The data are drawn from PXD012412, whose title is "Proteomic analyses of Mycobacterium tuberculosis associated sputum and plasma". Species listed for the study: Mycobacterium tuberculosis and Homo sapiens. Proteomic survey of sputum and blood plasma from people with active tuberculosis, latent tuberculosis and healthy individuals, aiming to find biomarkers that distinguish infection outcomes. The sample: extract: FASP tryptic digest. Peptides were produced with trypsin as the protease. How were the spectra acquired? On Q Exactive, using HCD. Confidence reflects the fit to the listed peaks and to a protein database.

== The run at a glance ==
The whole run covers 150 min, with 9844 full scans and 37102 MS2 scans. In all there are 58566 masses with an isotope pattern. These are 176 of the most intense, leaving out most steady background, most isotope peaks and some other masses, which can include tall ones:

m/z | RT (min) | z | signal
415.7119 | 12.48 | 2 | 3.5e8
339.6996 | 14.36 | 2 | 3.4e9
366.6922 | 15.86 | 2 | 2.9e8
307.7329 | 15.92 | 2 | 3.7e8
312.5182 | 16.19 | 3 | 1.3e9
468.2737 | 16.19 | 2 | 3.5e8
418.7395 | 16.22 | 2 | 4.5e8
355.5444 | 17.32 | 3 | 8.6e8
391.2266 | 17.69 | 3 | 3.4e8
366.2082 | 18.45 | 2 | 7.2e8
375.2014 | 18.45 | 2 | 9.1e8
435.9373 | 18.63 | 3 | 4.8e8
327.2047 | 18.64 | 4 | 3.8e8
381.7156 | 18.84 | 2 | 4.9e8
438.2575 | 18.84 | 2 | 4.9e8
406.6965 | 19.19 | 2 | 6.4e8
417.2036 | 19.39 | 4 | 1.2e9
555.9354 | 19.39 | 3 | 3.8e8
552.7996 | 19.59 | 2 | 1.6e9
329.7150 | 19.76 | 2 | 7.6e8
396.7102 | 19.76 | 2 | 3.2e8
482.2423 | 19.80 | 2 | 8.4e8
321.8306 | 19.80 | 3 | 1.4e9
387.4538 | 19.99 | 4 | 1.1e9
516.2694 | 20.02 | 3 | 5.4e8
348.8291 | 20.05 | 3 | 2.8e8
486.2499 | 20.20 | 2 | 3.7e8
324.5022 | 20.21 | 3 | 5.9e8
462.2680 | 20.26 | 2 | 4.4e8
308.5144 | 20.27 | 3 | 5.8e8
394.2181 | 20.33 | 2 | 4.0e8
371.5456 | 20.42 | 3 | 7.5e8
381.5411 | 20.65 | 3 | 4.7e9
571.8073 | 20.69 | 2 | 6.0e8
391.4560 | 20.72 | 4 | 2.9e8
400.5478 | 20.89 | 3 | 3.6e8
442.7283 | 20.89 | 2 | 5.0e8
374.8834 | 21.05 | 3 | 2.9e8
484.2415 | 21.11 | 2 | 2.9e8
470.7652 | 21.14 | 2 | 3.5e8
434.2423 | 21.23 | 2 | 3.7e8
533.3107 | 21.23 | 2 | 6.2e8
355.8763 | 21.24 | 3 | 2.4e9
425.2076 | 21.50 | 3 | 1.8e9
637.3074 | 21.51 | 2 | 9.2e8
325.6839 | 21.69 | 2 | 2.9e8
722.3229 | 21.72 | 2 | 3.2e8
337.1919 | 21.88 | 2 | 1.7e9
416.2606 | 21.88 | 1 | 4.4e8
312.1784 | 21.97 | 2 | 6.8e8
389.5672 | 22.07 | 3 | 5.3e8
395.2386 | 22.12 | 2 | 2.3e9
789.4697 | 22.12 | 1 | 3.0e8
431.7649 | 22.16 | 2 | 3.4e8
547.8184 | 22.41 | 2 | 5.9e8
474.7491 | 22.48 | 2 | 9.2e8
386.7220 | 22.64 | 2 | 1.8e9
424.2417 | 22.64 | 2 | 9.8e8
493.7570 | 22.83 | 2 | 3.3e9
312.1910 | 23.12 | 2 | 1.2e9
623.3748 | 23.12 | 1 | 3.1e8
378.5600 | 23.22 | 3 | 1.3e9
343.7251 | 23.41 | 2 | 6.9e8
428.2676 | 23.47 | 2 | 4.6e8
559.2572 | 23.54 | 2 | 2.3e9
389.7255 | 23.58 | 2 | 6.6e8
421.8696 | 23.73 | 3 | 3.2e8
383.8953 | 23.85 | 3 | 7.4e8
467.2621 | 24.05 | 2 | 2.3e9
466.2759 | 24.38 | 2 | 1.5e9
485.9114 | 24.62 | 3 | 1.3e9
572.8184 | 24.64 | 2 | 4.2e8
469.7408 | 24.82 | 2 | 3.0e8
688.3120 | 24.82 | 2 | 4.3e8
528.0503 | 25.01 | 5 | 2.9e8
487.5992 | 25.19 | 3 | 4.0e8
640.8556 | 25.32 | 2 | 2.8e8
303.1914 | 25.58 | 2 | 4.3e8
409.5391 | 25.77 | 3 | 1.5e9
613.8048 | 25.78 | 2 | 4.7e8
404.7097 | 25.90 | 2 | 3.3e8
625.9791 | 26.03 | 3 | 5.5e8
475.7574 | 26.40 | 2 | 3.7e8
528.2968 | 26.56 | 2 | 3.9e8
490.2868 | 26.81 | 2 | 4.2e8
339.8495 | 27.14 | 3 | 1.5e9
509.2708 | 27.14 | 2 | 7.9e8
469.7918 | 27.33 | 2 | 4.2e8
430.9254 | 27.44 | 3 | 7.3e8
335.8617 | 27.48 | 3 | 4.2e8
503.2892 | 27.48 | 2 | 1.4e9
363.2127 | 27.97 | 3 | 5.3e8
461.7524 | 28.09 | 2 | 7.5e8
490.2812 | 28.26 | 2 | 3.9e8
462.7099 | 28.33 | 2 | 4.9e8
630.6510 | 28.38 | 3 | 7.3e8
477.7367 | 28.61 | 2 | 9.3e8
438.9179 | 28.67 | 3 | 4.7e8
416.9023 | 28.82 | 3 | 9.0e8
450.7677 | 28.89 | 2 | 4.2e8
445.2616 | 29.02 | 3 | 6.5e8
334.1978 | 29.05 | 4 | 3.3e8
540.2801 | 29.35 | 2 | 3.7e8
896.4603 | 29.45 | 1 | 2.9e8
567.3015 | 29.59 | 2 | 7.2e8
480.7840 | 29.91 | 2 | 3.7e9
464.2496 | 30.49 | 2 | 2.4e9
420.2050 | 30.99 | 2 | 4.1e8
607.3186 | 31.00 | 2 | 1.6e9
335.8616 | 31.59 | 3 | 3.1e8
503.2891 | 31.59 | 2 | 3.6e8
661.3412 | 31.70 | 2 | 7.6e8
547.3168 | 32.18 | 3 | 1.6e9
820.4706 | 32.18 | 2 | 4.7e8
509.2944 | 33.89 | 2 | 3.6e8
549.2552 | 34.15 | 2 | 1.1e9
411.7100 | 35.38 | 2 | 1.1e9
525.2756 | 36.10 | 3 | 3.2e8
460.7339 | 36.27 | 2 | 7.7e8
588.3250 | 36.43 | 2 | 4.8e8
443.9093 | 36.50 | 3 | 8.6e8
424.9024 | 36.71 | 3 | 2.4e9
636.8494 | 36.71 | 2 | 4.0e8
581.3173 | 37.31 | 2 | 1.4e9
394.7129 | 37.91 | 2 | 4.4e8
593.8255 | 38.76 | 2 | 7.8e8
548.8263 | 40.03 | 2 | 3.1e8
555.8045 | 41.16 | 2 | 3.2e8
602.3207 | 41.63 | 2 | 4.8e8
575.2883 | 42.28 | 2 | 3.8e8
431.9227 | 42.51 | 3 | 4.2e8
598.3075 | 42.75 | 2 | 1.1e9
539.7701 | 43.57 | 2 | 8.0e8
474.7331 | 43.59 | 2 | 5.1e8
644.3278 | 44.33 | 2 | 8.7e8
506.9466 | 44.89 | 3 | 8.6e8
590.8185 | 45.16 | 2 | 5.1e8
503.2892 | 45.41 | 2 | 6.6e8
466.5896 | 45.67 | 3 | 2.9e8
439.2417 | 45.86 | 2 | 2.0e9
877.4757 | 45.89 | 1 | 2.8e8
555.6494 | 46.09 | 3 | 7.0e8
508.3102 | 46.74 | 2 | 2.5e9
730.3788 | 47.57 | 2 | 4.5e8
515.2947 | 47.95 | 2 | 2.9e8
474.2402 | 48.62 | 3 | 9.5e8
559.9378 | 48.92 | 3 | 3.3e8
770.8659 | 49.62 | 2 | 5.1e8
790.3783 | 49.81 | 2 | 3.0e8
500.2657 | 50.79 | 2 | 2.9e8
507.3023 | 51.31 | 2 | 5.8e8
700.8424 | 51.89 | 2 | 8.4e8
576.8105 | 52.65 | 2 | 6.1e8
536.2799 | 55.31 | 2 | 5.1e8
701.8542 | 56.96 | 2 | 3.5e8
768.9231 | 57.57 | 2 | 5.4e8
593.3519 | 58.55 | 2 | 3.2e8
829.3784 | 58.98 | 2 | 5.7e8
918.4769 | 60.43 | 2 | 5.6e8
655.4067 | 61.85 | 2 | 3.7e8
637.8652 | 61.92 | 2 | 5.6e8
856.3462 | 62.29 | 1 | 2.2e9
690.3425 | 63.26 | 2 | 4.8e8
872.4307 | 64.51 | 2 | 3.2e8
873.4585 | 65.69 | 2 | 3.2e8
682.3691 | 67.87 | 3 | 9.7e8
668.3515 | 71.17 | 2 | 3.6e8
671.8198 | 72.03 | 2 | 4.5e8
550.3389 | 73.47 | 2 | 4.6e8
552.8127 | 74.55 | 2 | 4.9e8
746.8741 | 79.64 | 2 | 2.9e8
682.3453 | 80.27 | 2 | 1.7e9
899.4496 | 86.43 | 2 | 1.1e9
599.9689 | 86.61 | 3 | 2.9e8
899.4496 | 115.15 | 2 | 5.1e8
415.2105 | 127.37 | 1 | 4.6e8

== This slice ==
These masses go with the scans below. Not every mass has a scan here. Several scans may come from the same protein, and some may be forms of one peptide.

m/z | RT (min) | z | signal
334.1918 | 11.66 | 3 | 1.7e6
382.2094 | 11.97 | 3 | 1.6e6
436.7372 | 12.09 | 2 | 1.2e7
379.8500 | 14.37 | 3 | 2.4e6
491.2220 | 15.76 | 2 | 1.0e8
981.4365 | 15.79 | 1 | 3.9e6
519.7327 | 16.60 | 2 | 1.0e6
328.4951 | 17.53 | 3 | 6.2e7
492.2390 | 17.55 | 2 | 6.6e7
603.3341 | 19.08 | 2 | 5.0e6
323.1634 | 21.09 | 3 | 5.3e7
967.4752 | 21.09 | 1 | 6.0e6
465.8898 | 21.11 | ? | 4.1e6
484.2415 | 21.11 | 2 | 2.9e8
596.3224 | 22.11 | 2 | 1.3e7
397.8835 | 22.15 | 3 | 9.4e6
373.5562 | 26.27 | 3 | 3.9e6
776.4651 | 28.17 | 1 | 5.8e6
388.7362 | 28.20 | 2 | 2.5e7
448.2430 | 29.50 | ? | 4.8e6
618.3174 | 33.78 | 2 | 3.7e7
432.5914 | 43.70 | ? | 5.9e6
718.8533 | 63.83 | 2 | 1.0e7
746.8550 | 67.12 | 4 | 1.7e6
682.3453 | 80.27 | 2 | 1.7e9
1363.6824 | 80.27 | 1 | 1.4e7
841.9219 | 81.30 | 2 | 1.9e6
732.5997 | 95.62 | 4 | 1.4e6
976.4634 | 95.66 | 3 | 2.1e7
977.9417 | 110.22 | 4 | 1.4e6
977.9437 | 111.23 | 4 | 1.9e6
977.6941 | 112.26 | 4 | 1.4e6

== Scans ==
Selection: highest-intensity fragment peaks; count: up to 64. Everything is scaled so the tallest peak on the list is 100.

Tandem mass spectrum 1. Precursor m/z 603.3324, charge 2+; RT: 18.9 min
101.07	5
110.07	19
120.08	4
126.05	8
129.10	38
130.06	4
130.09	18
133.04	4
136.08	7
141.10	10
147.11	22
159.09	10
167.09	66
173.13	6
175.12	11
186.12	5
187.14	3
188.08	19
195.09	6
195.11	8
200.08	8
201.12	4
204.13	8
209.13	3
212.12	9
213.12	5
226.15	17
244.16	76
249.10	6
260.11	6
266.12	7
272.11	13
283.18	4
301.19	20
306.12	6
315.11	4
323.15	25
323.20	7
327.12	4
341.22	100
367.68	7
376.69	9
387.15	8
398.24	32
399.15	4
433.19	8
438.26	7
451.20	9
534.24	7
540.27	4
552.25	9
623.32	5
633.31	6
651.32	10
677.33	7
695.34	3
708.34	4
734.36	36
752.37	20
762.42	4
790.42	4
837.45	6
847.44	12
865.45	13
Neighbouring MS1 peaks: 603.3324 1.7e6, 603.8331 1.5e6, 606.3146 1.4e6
Rank 1: (+57.02)-HQQTVTIPPK (0.65); alternatively H(+57.02)QQTVTIPPK (0.25)
Protein: Complement C3 (C3, P01024)
Interpreted peaks (best match):
101.07  imm. Q
110.07  imm. H
129.10  y1-H2O
130.09  y1-NH3
147.11  y1
167.09  a1
173.13  internal-TV-CO
195.09  b1
195.11  internal-PP
201.12  internal-TV
226.15  y2-H2O
244.16  y2
306.12  b2-NH3
323.15  b2
323.20  y3-H2O
341.22  y3
367.68  b6-H2O++
376.69  b6++
433.19  b3-H2O
451.20  b3
534.24  b4-H2O
552.25  b4
623.32  a5
633.31  b5-H2O
651.32  b5
734.36  b6-H2O
752.37  b6
837.45  a7
847.44  b7-H2O
865.45  b7

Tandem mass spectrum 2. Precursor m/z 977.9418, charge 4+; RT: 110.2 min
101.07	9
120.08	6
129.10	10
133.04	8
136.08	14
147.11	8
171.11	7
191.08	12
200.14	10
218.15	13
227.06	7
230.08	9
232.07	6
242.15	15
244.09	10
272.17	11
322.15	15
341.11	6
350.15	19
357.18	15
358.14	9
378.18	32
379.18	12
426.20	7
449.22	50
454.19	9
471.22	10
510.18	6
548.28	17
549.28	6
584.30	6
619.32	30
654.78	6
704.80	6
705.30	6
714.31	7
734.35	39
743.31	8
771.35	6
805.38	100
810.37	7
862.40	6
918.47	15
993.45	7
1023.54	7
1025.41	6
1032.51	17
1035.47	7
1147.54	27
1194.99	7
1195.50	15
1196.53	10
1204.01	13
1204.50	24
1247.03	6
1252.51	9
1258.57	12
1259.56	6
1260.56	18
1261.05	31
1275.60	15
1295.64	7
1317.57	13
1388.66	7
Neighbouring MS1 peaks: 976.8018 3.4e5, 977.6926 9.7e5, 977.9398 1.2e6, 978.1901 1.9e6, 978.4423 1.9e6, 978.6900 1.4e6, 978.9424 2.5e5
Rank 1: YWC(+57.02)NDGK(+58.01)TPGAVNAC(+57.02)HLSC(+57.02)SALLQDNIADAVAC(+57.02)AK (0.40)
Protein: Lysozyme C (LYZ, P61626), if the peptide is right
Interpreted peaks:
101.07  imm. Q
129.10  y1-H2O
133.04  imm. C(cam)
136.08  imm. Y
147.11  y1
171.11  internal-AV
200.14  y2-H2O
218.15  y2
230.08  internal-ND
232.07  internal-AC(+57.02)
242.15  internal-LQ
244.09  internal-QD
322.15  a2
350.15  b2
357.18  internal-LQD
358.14  internal-QDN
378.18  y3
449.22  y4
471.22  internal-LQDN
510.18  b3
548.28  y5
619.32  y6
734.35  y7
805.38  y8
918.47  y9
1032.51  y10
1035.47  b27+++
1147.54  y11
1204.50  b21++
1252.51  b22-NH3++
1258.57  y12-NH3
1261.05  b22++
1275.60  y12
1317.57  b23++

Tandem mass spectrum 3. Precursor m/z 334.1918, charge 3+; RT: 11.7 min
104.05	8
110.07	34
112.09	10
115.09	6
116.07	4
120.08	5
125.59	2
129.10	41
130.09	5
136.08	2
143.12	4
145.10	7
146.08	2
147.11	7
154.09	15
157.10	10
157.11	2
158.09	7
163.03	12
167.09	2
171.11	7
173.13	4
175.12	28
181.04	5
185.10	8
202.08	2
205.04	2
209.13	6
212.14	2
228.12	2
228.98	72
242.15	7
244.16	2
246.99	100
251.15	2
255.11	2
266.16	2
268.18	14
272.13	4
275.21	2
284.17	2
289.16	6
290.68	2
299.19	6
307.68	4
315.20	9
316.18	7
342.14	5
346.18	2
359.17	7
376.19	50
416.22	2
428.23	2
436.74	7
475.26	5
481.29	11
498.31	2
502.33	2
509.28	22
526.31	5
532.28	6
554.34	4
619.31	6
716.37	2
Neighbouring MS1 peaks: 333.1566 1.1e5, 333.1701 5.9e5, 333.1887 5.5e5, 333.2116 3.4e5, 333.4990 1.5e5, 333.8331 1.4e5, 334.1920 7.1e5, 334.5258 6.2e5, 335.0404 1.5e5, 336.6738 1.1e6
Rank 1: KRPSGVSNR (0.99)
Protein: Immunoglobulin lambda variable 2-23 (IGLV2-23, P01705)
Interpreted peaks:
112.09  imm. R-NH3
157.11  y1-H2O
158.09  y1-NH3
175.12  y1
268.18  b2-NH3
272.13  y2-NH3
289.16  y2
359.17  y3-NH3
376.19  y3
428.23  y8-NH3++
436.74  y8++
475.26  y4
498.31  a5
509.28  b5-NH3
526.31  b5
532.28  y5
619.31  y6
716.37  y7

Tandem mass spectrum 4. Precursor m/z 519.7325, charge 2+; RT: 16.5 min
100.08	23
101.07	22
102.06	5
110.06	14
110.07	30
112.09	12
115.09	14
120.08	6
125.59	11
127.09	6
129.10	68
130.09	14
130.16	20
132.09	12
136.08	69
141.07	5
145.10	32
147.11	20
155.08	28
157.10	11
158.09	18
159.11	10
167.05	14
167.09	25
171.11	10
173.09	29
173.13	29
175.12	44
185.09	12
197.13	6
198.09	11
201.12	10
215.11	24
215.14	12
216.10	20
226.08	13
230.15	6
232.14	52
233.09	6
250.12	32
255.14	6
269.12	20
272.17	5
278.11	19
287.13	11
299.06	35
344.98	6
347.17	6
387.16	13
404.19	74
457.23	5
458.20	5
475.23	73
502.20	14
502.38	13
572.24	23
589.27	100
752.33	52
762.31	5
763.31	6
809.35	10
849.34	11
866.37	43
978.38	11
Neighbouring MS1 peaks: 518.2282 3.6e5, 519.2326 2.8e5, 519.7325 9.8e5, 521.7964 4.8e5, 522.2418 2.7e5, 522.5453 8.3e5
Rank 1: ATNYNAGD(+57.02)R (0.70)
Protein: Lysozyme C (LYZ, P61626), if the peptide is right
Interpreted peaks:
112.09  imm. R-NH3
136.08  imm. Y
145.10  a2
155.08  b2-H2O
158.09  y1-NH3
173.09  b2
175.12  y1
198.09  internal-TN-H2O
216.10  internal-TN
250.12  internal-NY-CO
269.12  b3-H2O
278.11  internal-NY
287.13  b3
347.17  y2
387.16  y3-NH3
404.19  y3
458.20  y4-NH3
475.23  y4
572.24  y5-NH3
589.27  y5
752.33  y6
849.34  y7-NH3
866.37  y7

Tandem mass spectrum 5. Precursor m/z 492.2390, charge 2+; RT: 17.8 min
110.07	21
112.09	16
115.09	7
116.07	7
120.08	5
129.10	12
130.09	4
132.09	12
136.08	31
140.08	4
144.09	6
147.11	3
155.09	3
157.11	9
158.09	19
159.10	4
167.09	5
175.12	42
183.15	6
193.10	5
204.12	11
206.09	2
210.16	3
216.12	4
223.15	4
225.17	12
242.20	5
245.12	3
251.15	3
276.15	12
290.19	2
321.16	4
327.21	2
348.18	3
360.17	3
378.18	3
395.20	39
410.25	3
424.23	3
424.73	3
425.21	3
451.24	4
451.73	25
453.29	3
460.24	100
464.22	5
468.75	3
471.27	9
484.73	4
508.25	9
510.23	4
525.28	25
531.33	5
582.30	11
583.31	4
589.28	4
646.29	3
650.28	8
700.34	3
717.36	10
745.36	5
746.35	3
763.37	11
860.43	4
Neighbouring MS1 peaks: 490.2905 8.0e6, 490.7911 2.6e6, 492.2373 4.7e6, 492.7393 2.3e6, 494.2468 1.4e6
Rank 1: RLGM(+15.99)DGYR (0.99)
Protein: Lysozyme C (LYZ, P61626)
Interpreted peaks:
112.09  imm. R-NH3
136.08  imm. Y
157.11  y1-H2O
158.09  y1-NH3
175.12  y1
242.20  a2
321.16  y2-NH3
327.21  b3
378.18  y3-NH3
395.20  y3
410.25  b4-CH4SO
460.24  prec-CH4SO++
510.23  y4
525.28  b5-CH4SO
582.30  b6-CH4SO
589.28  b5
646.29  b6
650.28  y6-CH4SO
745.36  b7-CH4SO
763.37  y7-CH4SO

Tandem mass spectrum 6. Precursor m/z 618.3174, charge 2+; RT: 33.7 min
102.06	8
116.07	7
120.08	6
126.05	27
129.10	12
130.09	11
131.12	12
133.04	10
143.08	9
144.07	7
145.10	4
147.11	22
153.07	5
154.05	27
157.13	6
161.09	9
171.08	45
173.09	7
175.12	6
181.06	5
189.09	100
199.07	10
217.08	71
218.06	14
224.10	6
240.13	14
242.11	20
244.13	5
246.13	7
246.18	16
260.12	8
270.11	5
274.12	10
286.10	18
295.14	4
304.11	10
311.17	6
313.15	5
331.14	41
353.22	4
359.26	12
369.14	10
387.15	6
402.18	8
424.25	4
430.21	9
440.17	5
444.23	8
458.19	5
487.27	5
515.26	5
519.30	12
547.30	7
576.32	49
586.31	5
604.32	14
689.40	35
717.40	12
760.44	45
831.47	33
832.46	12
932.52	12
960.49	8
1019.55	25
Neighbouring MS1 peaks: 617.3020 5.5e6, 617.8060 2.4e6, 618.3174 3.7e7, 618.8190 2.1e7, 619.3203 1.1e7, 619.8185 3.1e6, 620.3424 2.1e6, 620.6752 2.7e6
Rank 1: SESTAALGC(+57.02)LVK (0.99)
Protein: Immunoglobulin heavy constant gamma 4 (IGHG4, P01861) (or a close relative)
Interpreted peaks:
102.06  imm. E
129.10  y1-H2O
130.09  y1-NH3
133.04  imm. C(cam)
143.08  internal-AA
145.10  internal-TA-CO
147.11  y1
173.09  internal-TA
189.09  a2
199.07  b2-H2O
217.08  b2
218.06  internal-GC(+57.02)
242.11  internal-STA-H2O
244.13  internal-TAA
246.13  internal-C(+57.02)L-CO
246.18  y2
260.12  internal-STA
274.12  internal-C(+57.02)L
286.10  b3-H2O
304.11  b3
331.14  internal-LGC(+57.02)
359.26  y3
387.15  b4-H2O
430.21  internal-GC(+57.02)LV
444.23  internal-LGC(+57.02)L
458.19  b5-H2O
519.30  y4
576.32  y5
689.40  y6
760.44  y7
831.47  y8
932.52  y9
1019.55  y10

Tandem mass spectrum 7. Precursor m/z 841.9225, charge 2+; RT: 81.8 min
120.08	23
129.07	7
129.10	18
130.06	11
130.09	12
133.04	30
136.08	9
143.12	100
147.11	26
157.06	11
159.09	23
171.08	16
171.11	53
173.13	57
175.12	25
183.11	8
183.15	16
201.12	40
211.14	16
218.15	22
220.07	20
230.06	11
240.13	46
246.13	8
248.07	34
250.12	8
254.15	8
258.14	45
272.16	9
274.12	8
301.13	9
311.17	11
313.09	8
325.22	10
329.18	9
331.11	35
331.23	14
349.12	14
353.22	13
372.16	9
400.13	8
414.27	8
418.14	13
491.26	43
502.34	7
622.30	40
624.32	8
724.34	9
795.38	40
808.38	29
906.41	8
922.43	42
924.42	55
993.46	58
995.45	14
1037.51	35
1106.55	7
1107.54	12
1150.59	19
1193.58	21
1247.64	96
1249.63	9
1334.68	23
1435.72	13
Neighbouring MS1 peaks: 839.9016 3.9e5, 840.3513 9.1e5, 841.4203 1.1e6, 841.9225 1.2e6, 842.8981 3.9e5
Rank 1: YRGISLANWMC(+57.02)LAK (0.90)
Protein: Lysozyme C (LYZ, P61626)
Interpreted peaks:
129.10  y1-H2O
130.09  y1-NH3
133.04  imm. C(cam)
136.08  imm. Y
147.11  y1
159.09  imm. W
201.12  y2-NH3
218.15  y2
240.13  internal-GIS-H2O
254.15  internal-SLA-H2O
258.14  internal-GIS
272.16  internal-SLA
331.23  y3
372.16  internal-ANW
491.26  y4
622.30  y5
808.38  y6
922.43  y7
993.46  y8
1106.55  y9
1193.58  y10

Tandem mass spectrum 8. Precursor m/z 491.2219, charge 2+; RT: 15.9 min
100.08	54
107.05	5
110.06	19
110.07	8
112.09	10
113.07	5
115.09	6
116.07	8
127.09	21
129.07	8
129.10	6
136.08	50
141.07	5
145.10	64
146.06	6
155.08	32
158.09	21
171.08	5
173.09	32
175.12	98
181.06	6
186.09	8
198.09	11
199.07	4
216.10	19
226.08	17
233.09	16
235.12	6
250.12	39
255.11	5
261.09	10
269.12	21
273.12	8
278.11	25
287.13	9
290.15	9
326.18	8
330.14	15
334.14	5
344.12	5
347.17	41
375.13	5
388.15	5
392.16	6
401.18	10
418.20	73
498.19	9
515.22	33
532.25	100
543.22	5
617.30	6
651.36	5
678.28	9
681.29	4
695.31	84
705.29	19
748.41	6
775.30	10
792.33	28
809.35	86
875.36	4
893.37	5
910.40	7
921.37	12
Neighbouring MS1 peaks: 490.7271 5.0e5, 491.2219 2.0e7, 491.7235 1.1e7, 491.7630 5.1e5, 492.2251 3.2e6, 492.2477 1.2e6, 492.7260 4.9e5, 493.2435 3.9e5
Rank 1: ATNYNAGDR (0.99)
Protein: Lysozyme C (LYZ, P61626)
Interpreted peaks:
112.09  imm. R-NH3
129.07  internal-AG
136.08  imm. Y
145.10  a2
155.08  b2-H2O
158.09  y1-NH3
173.09  b2
175.12  y1
186.09  internal-NA
198.09  internal-TN-H2O
216.10  internal-TN
250.12  internal-NY-CO
269.12  b3-H2O
273.12  y2-NH3
278.11  internal-NY
287.13  b3
290.15  y2
330.14  y3-NH3
347.17  y3
392.16  internal-NYN
401.18  y4-NH3
418.20  y4
515.22  y5-NH3
532.25  y5
678.28  y6-NH3
695.31  y6
792.33  y7-NH3
809.35  y7
893.37  y8-NH3
910.40  y8

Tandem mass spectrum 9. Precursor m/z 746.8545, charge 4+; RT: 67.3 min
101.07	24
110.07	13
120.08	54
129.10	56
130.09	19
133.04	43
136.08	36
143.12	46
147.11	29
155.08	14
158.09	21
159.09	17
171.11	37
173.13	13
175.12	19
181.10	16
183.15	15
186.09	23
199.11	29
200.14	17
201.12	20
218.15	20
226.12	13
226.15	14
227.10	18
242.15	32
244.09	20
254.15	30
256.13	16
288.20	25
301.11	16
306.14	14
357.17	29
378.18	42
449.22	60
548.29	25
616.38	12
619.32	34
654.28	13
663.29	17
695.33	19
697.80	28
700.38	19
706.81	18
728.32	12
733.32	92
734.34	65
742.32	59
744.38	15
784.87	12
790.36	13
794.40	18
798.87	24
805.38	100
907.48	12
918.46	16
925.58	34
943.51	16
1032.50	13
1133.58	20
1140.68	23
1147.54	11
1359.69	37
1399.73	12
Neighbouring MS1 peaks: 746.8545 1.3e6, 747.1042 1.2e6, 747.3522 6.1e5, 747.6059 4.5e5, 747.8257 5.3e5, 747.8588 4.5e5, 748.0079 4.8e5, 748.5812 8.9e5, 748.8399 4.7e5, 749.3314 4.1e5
Rank 1: TPGAVNAC(+57.02)H(+57.02)LSC(+57.02)SALLQDNIADAVAC(+57.02)AK (0.65)
Protein: Lysozyme C (LYZ, P61626), if the peptide is right
Interpreted peaks:
101.07  imm. Q
110.07  imm. H
129.10  y1-H2O
130.09  y1-NH3
133.04  imm. C(cam)
147.11  y1
155.08  internal-PG
158.09  internal-NA-CO
171.11  a2
181.10  b2-H2O
186.09  internal-NA
199.11  b2
200.14  y2-H2O
201.12  y2-NH3
218.15  y2
226.12  internal-PGA
242.15  internal-LQ
244.09  internal-QD
256.13  b3
357.17  internal-LQD
378.18  y3
449.22  y4
548.29  y5
619.32  y6
654.28  b12-H2O++
663.29  b12++
697.80  b13-H2O++
706.81  b13++
733.32  b14-H2O++
734.34  y7
742.32  b14++
790.36  b15-NH3++
798.87  b15++
805.38  y8
918.46  y9
1032.50  y10
1147.54  y11

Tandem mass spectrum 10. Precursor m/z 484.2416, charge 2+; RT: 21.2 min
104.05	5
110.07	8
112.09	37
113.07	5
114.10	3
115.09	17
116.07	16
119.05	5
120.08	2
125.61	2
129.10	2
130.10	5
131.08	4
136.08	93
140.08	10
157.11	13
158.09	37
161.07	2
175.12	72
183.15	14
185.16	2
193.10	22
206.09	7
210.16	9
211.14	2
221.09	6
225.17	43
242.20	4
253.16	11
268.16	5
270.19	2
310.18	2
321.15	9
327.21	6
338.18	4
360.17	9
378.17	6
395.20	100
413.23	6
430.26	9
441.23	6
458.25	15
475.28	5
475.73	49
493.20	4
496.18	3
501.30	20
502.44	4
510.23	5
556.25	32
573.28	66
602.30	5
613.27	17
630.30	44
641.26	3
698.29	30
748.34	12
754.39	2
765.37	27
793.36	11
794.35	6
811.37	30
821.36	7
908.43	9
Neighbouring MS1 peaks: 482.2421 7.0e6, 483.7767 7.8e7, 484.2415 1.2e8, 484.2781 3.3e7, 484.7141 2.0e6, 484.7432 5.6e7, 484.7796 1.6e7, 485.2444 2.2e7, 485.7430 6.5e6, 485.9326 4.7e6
Against scan 5, the neutral mass is about 15.99 Da lighter. Shared peaks include that scan's b3, y1, y3 and y4. Moved by the same mass: that scan's b5 to 573.28, b6 to 630.30.
Rank 1: RLGMDGYR (0.99)
Protein: Lysozyme C (LYZ, P61626)
Interpreted peaks:
104.05  imm. M
112.09  imm. R-NH3
136.08  imm. Y
157.11  y1-H2O
158.09  y1-NH3
175.12  y1
193.10  internal-GY-CO
221.09  internal-GY
242.20  a2
253.16  b2-NH3
270.19  b2
310.18  b3-NH3
321.15  y2-NH3
327.21  b3
338.18  y2
378.17  y3-NH3
395.20  y3
430.26  a4
441.23  b4-NH3
458.25  b4
475.73  prec-NH3++
493.20  y4-NH3
510.23  y4
556.25  b5-NH3
573.28  b5
602.30  a6
613.27  b6-NH3
630.30  b6
641.26  y5
698.29  y6
765.37  a7
793.36  b7
794.35  y7-NH3
811.37  y7

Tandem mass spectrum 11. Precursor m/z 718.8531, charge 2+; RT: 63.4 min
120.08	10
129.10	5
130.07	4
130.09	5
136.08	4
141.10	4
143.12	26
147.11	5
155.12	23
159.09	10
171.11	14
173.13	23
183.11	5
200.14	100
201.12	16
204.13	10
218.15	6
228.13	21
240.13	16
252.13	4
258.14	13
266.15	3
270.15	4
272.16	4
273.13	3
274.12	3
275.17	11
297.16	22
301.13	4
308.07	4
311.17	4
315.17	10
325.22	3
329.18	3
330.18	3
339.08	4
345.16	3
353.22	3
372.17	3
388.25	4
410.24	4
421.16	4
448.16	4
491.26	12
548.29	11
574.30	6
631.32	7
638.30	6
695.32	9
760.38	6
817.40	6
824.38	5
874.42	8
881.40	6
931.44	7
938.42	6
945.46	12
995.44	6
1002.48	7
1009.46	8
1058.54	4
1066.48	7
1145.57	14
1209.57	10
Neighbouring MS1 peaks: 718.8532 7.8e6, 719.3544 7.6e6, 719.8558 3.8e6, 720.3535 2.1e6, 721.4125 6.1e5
Compared with scan 7, the neutral mass is about 246.14 Da lighter. The peaks in common include that scan's y1, y2 and y4.
Rank 1: (+57.02)-GISLANWM(+15.99)C(+57.02)LAK (0.70)
Protein: Lysozyme C (LYZ, P61626), if the peptide is right
Interpreted peaks:
129.10  y1-H2O
130.09  y1-NH3
147.11  y1
159.09  imm. W
200.14  a2
201.12  y2-NH3
218.15  y2
228.13  b2
272.16  internal-SLA
273.13  internal-NW-CO
274.12  internal-C(+57.02)L
297.16  b3-H2O
301.13  internal-NW
308.07  internal-M(+15.99)C(+57.02)
315.17  b3
345.16  internal-C(+57.02)LA
372.17  internal-ANW
410.24  b4-H2O
421.16  internal-M(+15.99)C(+57.02)L
448.16  internal-NWM(+15.99)
491.26  y4
574.30  y5-CH4SO
638.30  y5
760.38  y6-CH4SO
824.38  y6
874.42  y7-CH4SO
938.42  y7
945.46  y8-CH4SO
1009.46  y8
1058.54  y9-CH4SO
1145.57  y10-CH4SO
1209.57  y10

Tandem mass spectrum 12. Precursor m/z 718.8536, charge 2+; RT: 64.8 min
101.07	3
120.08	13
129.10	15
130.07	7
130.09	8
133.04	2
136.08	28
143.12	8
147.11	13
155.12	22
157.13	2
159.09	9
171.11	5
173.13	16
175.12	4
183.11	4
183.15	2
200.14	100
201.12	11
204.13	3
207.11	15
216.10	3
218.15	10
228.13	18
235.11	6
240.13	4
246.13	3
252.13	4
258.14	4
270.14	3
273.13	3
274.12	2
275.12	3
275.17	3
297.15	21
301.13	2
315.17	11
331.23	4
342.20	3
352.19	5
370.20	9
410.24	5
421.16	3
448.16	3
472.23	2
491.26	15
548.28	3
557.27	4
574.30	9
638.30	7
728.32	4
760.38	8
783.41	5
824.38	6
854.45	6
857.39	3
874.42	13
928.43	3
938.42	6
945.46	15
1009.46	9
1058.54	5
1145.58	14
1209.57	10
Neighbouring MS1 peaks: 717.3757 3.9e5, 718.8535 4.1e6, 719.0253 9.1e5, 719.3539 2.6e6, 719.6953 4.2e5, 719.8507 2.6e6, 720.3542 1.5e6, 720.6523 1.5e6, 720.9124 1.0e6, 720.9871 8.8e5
Relative to scan 7, this peptide measures about 246.14 Da lighter. The peaks in common include scan 7's y1, y2, y3 and y4.
Rank 1: (+57.02)-GISLANWM(+15.99)C(+57.02)LAK (0.70)
Protein: Lysozyme C (LYZ, P61626), if the peptide is right
Interpreted peaks:
129.10  y1-H2O
130.09  y1-NH3
133.04  imm. C(cam)
147.11  y1
159.09  imm. W
200.14  a2
201.12  y2-NH3
218.15  y2
228.13  b2
246.13  internal-C(+57.02)L-CO
273.13  internal-NW-CO
274.12  internal-C(+57.02)L
297.15  b3-H2O
301.13  internal-NW
315.17  b3
331.23  y3
410.24  b4-H2O
421.16  internal-M(+15.99)C(+57.02)L
491.26  y4
574.30  y5-CH4SO
638.30  y5
760.38  y6-CH4SO
824.38  y6
874.42  y7-CH4SO
928.43  b8-H2O
938.42  y7
945.46  y8-CH4SO
1009.46  y8
1058.54  y9-CH4SO
1145.58  y10-CH4SO
1209.57  y10

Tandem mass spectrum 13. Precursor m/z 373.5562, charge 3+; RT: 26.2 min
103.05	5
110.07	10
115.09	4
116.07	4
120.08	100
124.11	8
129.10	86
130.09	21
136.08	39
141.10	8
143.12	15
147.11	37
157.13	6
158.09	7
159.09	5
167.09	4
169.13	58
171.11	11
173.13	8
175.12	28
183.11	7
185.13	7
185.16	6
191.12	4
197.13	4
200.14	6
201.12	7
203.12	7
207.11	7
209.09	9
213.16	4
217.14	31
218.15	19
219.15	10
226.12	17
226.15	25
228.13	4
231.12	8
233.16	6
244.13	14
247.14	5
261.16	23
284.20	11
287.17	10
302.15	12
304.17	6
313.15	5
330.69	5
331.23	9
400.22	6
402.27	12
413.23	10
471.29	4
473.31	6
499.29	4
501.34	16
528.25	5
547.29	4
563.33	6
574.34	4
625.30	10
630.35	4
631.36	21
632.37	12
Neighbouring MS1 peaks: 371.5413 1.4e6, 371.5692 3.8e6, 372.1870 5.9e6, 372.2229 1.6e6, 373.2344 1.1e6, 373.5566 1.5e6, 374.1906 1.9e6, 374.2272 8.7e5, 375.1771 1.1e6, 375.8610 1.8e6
Rank 1: VDKGVFVLNK (0.99)
Protein: Complement C3 (C3, P01024)
Interpreted peaks:
120.08  imm. F
129.10  y1-H2O
130.09  y1-NH3
147.11  y1
244.13  y2-NH3
261.16  y2
304.17  internal-GVF
400.22  b4
471.29  a5
473.31  y4
499.29  b5

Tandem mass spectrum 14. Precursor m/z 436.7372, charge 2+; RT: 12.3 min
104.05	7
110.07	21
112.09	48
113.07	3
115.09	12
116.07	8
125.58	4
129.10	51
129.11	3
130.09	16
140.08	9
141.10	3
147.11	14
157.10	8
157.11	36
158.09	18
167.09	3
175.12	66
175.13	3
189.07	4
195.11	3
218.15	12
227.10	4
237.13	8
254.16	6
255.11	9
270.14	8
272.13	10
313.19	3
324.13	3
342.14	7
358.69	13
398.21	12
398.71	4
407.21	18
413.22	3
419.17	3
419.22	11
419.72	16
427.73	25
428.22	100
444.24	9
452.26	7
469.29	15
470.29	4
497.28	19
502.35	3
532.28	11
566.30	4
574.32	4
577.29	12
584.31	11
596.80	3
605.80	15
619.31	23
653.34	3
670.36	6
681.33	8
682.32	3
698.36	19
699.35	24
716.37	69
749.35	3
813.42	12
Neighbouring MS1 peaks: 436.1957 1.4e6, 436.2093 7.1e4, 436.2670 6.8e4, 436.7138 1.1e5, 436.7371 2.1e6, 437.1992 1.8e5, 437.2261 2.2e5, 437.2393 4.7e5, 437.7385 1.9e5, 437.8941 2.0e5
Compared with scan 3, the neutral mass is about 128.09 Da lighter. Recurring here: scan 3's y1, y5, y6 and y7. Moved by the same mass: scan 3's b5 to 398.21 (b4 here).
Rank 1: RPSGVSNR (0.99)
Protein: Immunoglobulin lambda variable 2-23 (IGLV2-23, P01705) (or a close relative)
Interpreted peaks:
112.09  imm. R-NH3
129.10  internal-GV-CO
129.11  a1
157.10  internal-GV
157.11  y1-H2O
158.09  y1-NH3
175.12  y1
237.13  b2-NH3
254.16  b2
272.13  y2-NH3
358.69  y7++
398.21  b4
427.73  prec-H2O++
428.22  prec-NH3++
469.29  a5
497.28  b5
532.28  y5
566.30  b6-H2O
584.31  b6
619.31  y6
670.36  a7
681.33  b7-NH3
698.36  b7
699.35  y7-NH3
716.37  y7

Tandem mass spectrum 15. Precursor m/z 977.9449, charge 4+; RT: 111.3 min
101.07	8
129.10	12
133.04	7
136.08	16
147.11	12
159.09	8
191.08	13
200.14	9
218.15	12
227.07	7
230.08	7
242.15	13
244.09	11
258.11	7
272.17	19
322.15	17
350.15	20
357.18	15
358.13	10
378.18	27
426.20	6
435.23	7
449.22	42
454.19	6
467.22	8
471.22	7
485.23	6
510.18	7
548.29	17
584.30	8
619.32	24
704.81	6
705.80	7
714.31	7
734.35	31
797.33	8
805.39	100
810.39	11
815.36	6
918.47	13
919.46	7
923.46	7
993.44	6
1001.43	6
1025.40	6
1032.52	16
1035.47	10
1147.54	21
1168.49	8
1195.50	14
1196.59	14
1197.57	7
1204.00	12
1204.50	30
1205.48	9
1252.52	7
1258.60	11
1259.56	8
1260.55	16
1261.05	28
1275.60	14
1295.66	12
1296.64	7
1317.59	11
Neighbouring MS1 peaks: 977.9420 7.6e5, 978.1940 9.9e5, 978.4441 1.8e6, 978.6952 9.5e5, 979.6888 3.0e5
Rank 1: unidentified

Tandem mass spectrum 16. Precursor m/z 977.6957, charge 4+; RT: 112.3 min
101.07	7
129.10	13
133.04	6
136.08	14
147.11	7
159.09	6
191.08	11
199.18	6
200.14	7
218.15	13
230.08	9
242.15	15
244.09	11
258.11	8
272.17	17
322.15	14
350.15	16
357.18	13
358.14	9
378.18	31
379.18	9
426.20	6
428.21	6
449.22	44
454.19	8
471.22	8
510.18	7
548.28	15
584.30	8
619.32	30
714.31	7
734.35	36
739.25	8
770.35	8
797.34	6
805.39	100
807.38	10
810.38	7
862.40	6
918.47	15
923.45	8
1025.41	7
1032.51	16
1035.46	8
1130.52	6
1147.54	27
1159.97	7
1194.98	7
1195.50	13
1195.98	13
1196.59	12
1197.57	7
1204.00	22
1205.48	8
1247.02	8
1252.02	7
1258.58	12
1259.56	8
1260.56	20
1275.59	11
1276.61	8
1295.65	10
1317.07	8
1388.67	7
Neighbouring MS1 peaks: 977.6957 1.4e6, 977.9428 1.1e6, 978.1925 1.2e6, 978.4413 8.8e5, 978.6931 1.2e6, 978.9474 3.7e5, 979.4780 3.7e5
Rank 1: YWC(+57.02)NDGKTPGAVNAC(+57.02)H(+57.02)LSC(+57.02)SALLQDNIADAVAC(+57.02)AK (0.60)
Protein: Lysozyme C (LYZ, P61626), if the peptide is right
Interpreted peaks:
101.07  imm. Q
129.10  y1-H2O
133.04  imm. C(cam)
136.08  imm. Y
147.11  y1
159.09  imm. W
200.14  y2-H2O
218.15  y2
230.08  internal-ND
242.15  internal-LQ
244.09  internal-QD
258.11  internal-ADA
322.15  a2
350.15  b2
357.18  internal-LQD
358.14  internal-QDN
378.18  y3
449.22  y4
471.22  internal-LQDN
510.18  b3
548.28  y5
619.32  y6
734.35  y7
739.25  b5
805.39  y8
918.47  y9
1025.41  b8
1032.51  y10
1130.52  y11-NH3
1147.54  y11
1159.97  b20-NH3++
1195.50  b21-NH3++
1204.00  b21++
1252.02  b22-NH3++
1258.58  y12-NH3
1260.56  b22++
1275.59  y12
1317.07  b23++
1388.67  y13

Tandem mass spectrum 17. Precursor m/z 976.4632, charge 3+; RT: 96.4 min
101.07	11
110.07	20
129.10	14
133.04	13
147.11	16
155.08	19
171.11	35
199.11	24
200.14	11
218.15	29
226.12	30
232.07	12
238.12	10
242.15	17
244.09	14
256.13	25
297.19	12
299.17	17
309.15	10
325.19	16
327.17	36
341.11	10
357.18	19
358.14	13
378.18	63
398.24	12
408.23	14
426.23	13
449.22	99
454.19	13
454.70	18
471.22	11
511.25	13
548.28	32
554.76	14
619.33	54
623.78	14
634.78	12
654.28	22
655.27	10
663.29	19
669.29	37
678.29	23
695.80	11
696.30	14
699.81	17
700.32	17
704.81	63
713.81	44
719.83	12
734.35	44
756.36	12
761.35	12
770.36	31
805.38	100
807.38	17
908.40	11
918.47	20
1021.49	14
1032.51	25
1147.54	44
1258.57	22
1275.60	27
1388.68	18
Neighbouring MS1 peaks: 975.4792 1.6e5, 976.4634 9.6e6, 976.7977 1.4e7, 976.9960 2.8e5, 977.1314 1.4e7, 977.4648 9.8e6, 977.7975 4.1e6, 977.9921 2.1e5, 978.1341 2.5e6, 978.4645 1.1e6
Rank 1: TPGAVNAC(+57.02)HLSC(+57.02)SALLQDNIADAVAC(+57.02)AK (0.99)
Protein: Lysozyme C (LYZ, P61626)
Interpreted peaks:
101.07  imm. Q
110.07  imm. H
129.10  y1-H2O
133.04  imm. C(cam)
147.11  y1
155.08  internal-PG
171.11  a2
199.11  b2
200.14  y2-H2O
218.15  y2
226.12  internal-PGA
232.07  internal-AC(+57.02)
238.12  b3-H2O
242.15  internal-LQ
244.09  internal-QD
256.13  b3
299.17  a4
309.15  b4-H2O
325.19  internal-PGAV
327.17  b4
357.18  internal-LQD
358.14  internal-QDN
378.18  y3
398.24  a5
408.23  b5-H2O
426.23  b5
449.22  y4
454.70  b9++
471.22  internal-LQDN
511.25  b10++
548.28  y5
554.76  b11++
619.33  y6
634.78  b12++
669.29  b13-H2O++
678.29  b13++
704.81  b14-H2O++
713.81  b14++
734.35  y7
761.35  b15-H2O++
770.36  b15++
805.38  y8
908.40  b9
918.47  y9
1021.49  b10
1032.51  y10
1147.54  y11
1258.57  y12-NH3
1275.60  y12
1388.68  y13

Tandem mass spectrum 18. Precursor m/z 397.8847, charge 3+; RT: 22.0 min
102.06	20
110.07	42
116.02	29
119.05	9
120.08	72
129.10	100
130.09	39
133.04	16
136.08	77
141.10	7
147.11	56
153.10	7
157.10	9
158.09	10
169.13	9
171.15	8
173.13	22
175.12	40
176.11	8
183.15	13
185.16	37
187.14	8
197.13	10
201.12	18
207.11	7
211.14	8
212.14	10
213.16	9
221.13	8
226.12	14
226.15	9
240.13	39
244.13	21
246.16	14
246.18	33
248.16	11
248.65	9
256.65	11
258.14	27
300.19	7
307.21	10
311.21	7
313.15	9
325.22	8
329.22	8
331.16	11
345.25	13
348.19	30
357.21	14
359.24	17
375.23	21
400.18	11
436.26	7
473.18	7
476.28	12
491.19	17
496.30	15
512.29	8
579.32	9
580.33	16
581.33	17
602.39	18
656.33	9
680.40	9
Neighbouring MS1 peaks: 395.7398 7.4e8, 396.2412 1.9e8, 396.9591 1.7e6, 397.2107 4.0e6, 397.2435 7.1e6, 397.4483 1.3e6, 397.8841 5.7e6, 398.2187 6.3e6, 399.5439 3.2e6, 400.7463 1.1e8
Rank 1: KDSC(+57.02)VGSLVVK (0.99)
Protein: Complement C3 (C3, P01024)
Interpreted peaks:
129.10  y1-H2O
130.09  y1-NH3
133.04  imm. C(cam)
147.11  y1
173.13  y3++
226.12  b2-H2O
240.13  internal-GSL-H2O
244.13  b2
246.18  y2
258.14  internal-GSL
300.19  internal-SLV
313.15  b3-H2O
331.16  b3
345.25  y3
357.21  internal-VGSL
473.18  b4-H2O
491.19  b4
602.39  y6

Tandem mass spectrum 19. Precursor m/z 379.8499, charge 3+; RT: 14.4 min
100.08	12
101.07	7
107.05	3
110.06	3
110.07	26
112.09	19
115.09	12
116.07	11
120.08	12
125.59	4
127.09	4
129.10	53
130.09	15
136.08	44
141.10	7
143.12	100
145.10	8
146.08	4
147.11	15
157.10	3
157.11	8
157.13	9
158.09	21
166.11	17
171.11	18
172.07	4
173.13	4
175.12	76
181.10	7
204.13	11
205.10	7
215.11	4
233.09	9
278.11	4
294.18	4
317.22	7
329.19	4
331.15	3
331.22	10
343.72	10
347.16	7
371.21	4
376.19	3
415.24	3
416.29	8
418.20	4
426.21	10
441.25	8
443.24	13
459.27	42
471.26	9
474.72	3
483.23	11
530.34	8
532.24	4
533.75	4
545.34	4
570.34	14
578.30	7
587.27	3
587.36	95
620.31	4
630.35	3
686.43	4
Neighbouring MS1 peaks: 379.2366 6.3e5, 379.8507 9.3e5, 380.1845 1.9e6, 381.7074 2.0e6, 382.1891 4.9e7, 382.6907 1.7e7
Relative to scan 8, this peptide measures about 156.10 Da heavier. Recurring here: that scan's y1, y3, y4 and y5. Moved by the same mass: scan 8's b2 to 329.19 (b3 here), b3 to 443.24 (b4 here).
Rank 1: RATNYNAGDR (0.99)
Protein: Lysozyme C (LYZ, P61626)
Interpreted peaks:
112.09  imm. R-NH3
136.08  imm. Y
157.11  y1-H2O
158.09  y1-NH3
175.12  y1
329.19  b3
347.16  y3
415.24  a4
418.20  y4
426.21  b4-NH3
443.24  b4
532.24  y5

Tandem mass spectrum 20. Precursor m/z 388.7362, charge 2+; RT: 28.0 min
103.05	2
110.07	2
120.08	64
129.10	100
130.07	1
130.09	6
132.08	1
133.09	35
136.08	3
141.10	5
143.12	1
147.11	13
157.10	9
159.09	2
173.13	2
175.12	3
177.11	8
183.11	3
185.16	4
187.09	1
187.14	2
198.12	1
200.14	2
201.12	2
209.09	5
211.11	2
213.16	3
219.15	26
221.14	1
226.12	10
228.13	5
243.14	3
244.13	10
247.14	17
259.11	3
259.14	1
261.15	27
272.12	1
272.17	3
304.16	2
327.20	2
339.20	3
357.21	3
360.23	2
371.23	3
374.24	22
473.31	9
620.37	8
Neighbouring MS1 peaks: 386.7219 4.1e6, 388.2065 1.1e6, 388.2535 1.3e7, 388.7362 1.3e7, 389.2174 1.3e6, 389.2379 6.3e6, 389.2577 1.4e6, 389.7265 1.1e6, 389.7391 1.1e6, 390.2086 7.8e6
Compared with scan 13, the neutral mass is about 342.19 Da lighter. Shared peaks include scan 13's y1, y2 and y4. Moved by the same mass: that scan's b5 to 157.10 (b2 here).
Rank 1: GVFVLNK (0.99)
Protein: Complement C3 (C3, P01024)
Interpreted peaks:
120.08  imm. F
129.10  a2
130.09  y1-NH3
147.11  y1
157.10  b2
185.16  internal-VL-CO
200.14  internal-LN-CO
213.16  internal-VL
219.15  internal-VF-CO
228.13  internal-LN
243.14  y2-H2O
244.13  y2-NH3
247.14  internal-VF
261.15  y2
304.16  b3
327.20  internal-VLN
357.21  y3-NH3
360.23  y6++
374.24  y3
473.31  y4
620.37  y5

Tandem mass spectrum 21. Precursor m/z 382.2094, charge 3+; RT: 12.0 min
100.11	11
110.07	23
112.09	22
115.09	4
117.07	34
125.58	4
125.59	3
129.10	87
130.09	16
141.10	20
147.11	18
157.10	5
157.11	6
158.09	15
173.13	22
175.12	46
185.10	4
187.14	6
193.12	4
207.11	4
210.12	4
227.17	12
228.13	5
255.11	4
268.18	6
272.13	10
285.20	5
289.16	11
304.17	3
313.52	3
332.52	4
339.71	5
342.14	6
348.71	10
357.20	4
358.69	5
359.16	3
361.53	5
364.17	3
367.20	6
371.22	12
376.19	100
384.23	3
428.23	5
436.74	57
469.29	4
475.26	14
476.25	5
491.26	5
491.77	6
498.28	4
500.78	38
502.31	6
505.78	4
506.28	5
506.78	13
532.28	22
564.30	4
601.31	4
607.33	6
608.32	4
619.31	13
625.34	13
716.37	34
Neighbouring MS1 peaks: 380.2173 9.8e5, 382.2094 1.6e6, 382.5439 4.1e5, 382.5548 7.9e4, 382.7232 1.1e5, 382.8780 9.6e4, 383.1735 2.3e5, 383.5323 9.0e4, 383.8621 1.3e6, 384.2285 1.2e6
Compared with scan 3, this peptide measures about 144.05 Da heavier. Shared peaks include that scan's y1, y2, y3, y4, y5, y6, y7 and y8++.
Rank 1: GSKRPSGVSNR (0.99)
Protein: Immunoglobulin lambda variable 2-23 (IGLV2-23, P01705)
Interpreted peaks:
112.09  imm. R-NH3
117.07  a2
129.10  internal-GV-CO
157.10  internal-GV
157.11  y1-H2O
158.09  y1-NH3
175.12  y1
272.13  y2-NH3
285.20  internal-KR
289.16  y2
358.69  y7++
359.16  y3-NH3
376.19  y3
428.23  y8-NH3++
436.74  y8++
469.29  internal-SKRP
475.26  y4
500.78  y9++
532.28  y5
601.31  y6-H2O
619.31  y6
716.37  y7

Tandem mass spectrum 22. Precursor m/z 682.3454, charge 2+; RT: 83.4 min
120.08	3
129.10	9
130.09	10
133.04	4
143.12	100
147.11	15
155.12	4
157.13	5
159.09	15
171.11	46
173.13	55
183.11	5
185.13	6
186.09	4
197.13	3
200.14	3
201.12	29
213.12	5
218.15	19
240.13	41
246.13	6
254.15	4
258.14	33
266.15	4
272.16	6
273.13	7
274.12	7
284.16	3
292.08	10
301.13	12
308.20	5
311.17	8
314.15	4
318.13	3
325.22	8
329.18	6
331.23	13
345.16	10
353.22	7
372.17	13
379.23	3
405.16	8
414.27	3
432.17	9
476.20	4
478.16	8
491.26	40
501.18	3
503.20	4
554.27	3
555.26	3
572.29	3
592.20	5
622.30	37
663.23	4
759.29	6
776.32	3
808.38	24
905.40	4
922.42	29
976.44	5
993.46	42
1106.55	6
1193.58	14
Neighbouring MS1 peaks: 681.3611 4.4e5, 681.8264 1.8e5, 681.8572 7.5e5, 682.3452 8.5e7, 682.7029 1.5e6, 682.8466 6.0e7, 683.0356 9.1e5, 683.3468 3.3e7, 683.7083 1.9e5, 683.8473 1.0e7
Relative to scan 7, this peptide measures about 319.15 Da lighter. Recurring here: that scan's y3, y4, y5, y6, y7, y8, y9 and y10.
Rank 1: GISLANWMC(+57.02)LAK (0.99)
Protein: Lysozyme C (LYZ, P61626)
Interpreted peaks:
129.10  y1-H2O
130.09  y1-NH3
133.04  imm. C(cam)
143.12  a2
147.11  y1
157.13  internal-LA-CO
159.09  imm. W
171.11  b2
185.13  internal-LA
186.09  internal-AN
200.14  y2-H2O
201.12  y2-NH3
218.15  y2
240.13  b3-H2O
246.13  internal-C(+57.02)L-CO
254.15  internal-SLA-H2O
258.14  b3
272.16  internal-SLA
273.13  internal-NW-CO
274.12  internal-C(+57.02)L
292.08  internal-MC(+57.02)
301.13  internal-NW
318.13  internal-WM
331.23  y3
345.16  internal-C(+57.02)LA
353.22  b4-H2O
372.17  internal-ANW
405.16  internal-MC(+57.02)L
432.17  internal-NWM
476.20  internal-MC(+57.02)LA
478.16  internal-WMC(+57.02)
491.26  y4
503.20  internal-ANWM
592.20  internal-NWMC(+57.02)
622.30  y5
808.38  y6
905.40  y7-NH3
922.42  y7
976.44  y8-NH3
993.46  y8
1106.55  y9
1193.58  y10

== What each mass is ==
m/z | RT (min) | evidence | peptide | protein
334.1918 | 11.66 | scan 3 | KRPSGVSNR | IGLV2-23
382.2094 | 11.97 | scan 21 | GSKRPSGVSNR | IGLV2-23
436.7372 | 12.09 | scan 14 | RPSGVSNR | IGLV2-23 (or a close relative)
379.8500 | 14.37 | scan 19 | RATNYNAGDR | LYZ
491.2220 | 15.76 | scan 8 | ATNYNAGDR | LYZ
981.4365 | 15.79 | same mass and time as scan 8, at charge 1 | ATNYNAGDR | LYZ
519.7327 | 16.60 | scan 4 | ATNYNAGD(+57.02)R (uncertain) | LYZ, if the peptide is right
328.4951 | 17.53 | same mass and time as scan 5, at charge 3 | RLGM(+15.99)DGYR | LYZ
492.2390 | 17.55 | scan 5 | RLGM(+15.99)DGYR | LYZ
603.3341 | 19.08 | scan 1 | (+57.02)-HQQTVTIPPK (site uncertain) | C3
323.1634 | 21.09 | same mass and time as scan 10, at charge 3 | RLGMDGYR | LYZ
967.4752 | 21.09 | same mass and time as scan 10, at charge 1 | RLGMDGYR | LYZ
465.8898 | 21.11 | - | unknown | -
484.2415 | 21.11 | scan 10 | RLGMDGYR | LYZ
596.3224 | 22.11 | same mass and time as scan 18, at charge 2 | KDSC(+57.02)VGSLVVK | C3
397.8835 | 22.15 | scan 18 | KDSC(+57.02)VGSLVVK | C3
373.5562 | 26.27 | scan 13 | VDKGVFVLNK | C3
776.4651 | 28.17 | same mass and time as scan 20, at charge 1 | GVFVLNK | C3
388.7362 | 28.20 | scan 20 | GVFVLNK | C3
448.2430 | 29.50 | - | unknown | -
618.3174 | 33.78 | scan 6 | SESTAALGC(+57.02)LVK | IGHG4 (or a close relative)
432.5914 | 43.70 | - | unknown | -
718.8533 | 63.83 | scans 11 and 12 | (+57.02)-GISLANWM(+15.99)C(+57.02)LAK (uncertain) | LYZ, if the peptide is right
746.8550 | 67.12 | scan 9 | TPGAVNAC(+57.02)H(+57.02)LSC(+57.02)SALLQDNIADAVAC(+57.02)AK (uncertain) | LYZ, if the peptide is right
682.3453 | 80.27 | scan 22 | GISLANWMC(+57.02)LAK | LYZ
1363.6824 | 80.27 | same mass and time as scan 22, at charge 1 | GISLANWMC(+57.02)LAK | LYZ
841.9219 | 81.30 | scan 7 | YRGISLANWMC(+57.02)LAK | LYZ
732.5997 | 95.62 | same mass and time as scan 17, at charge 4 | TPGAVNAC(+57.02)HLSC(+57.02)SALLQDNIADAVAC(+57.02)AK | LYZ
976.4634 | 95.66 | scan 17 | TPGAVNAC(+57.02)HLSC(+57.02)SALLQDNIADAVAC(+57.02)AK | LYZ
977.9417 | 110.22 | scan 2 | YWC(+57.02)NDGK(+58.01)TPGAVNAC(+57.02)HLSC(+57.02)SALLQDNIADAVAC(+57.02)AK (only a guess) | LYZ, if the peptide is right
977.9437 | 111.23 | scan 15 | unknown | -
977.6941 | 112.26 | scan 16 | YWC(+57.02)NDGKTPGAVNAC(+57.02)H(+57.02)LSC(+57.02)SALLQDNIADAVAC(+57.02)AK (uncertain) | LYZ, if the peptide is right

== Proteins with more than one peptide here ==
- Scans 1, 13, 18 and 20: 4 peptides of Complement C3 (C3, P01024). These scans cover residues 556-566, 598-607 and 882-891 of its 1663 residues.
- Scans 3, 14 and 21: 3 peptides of Immunoglobulin lambda variable 2-23 (IGLV2-23, P01705). These scans cover residues 72-82 of its 113 residues. 1 of the peptides could also come from a close relative.
- Scans 5, 7, 8, 10, 17, 19 and 22: 6 peptides of Lysozyme C (LYZ, P61626). These scans cover residues 32-51, 59-68 and 88-115 of its 148 residues. Scans 2, 4, 9, 11, 12 and 16 may belong here too.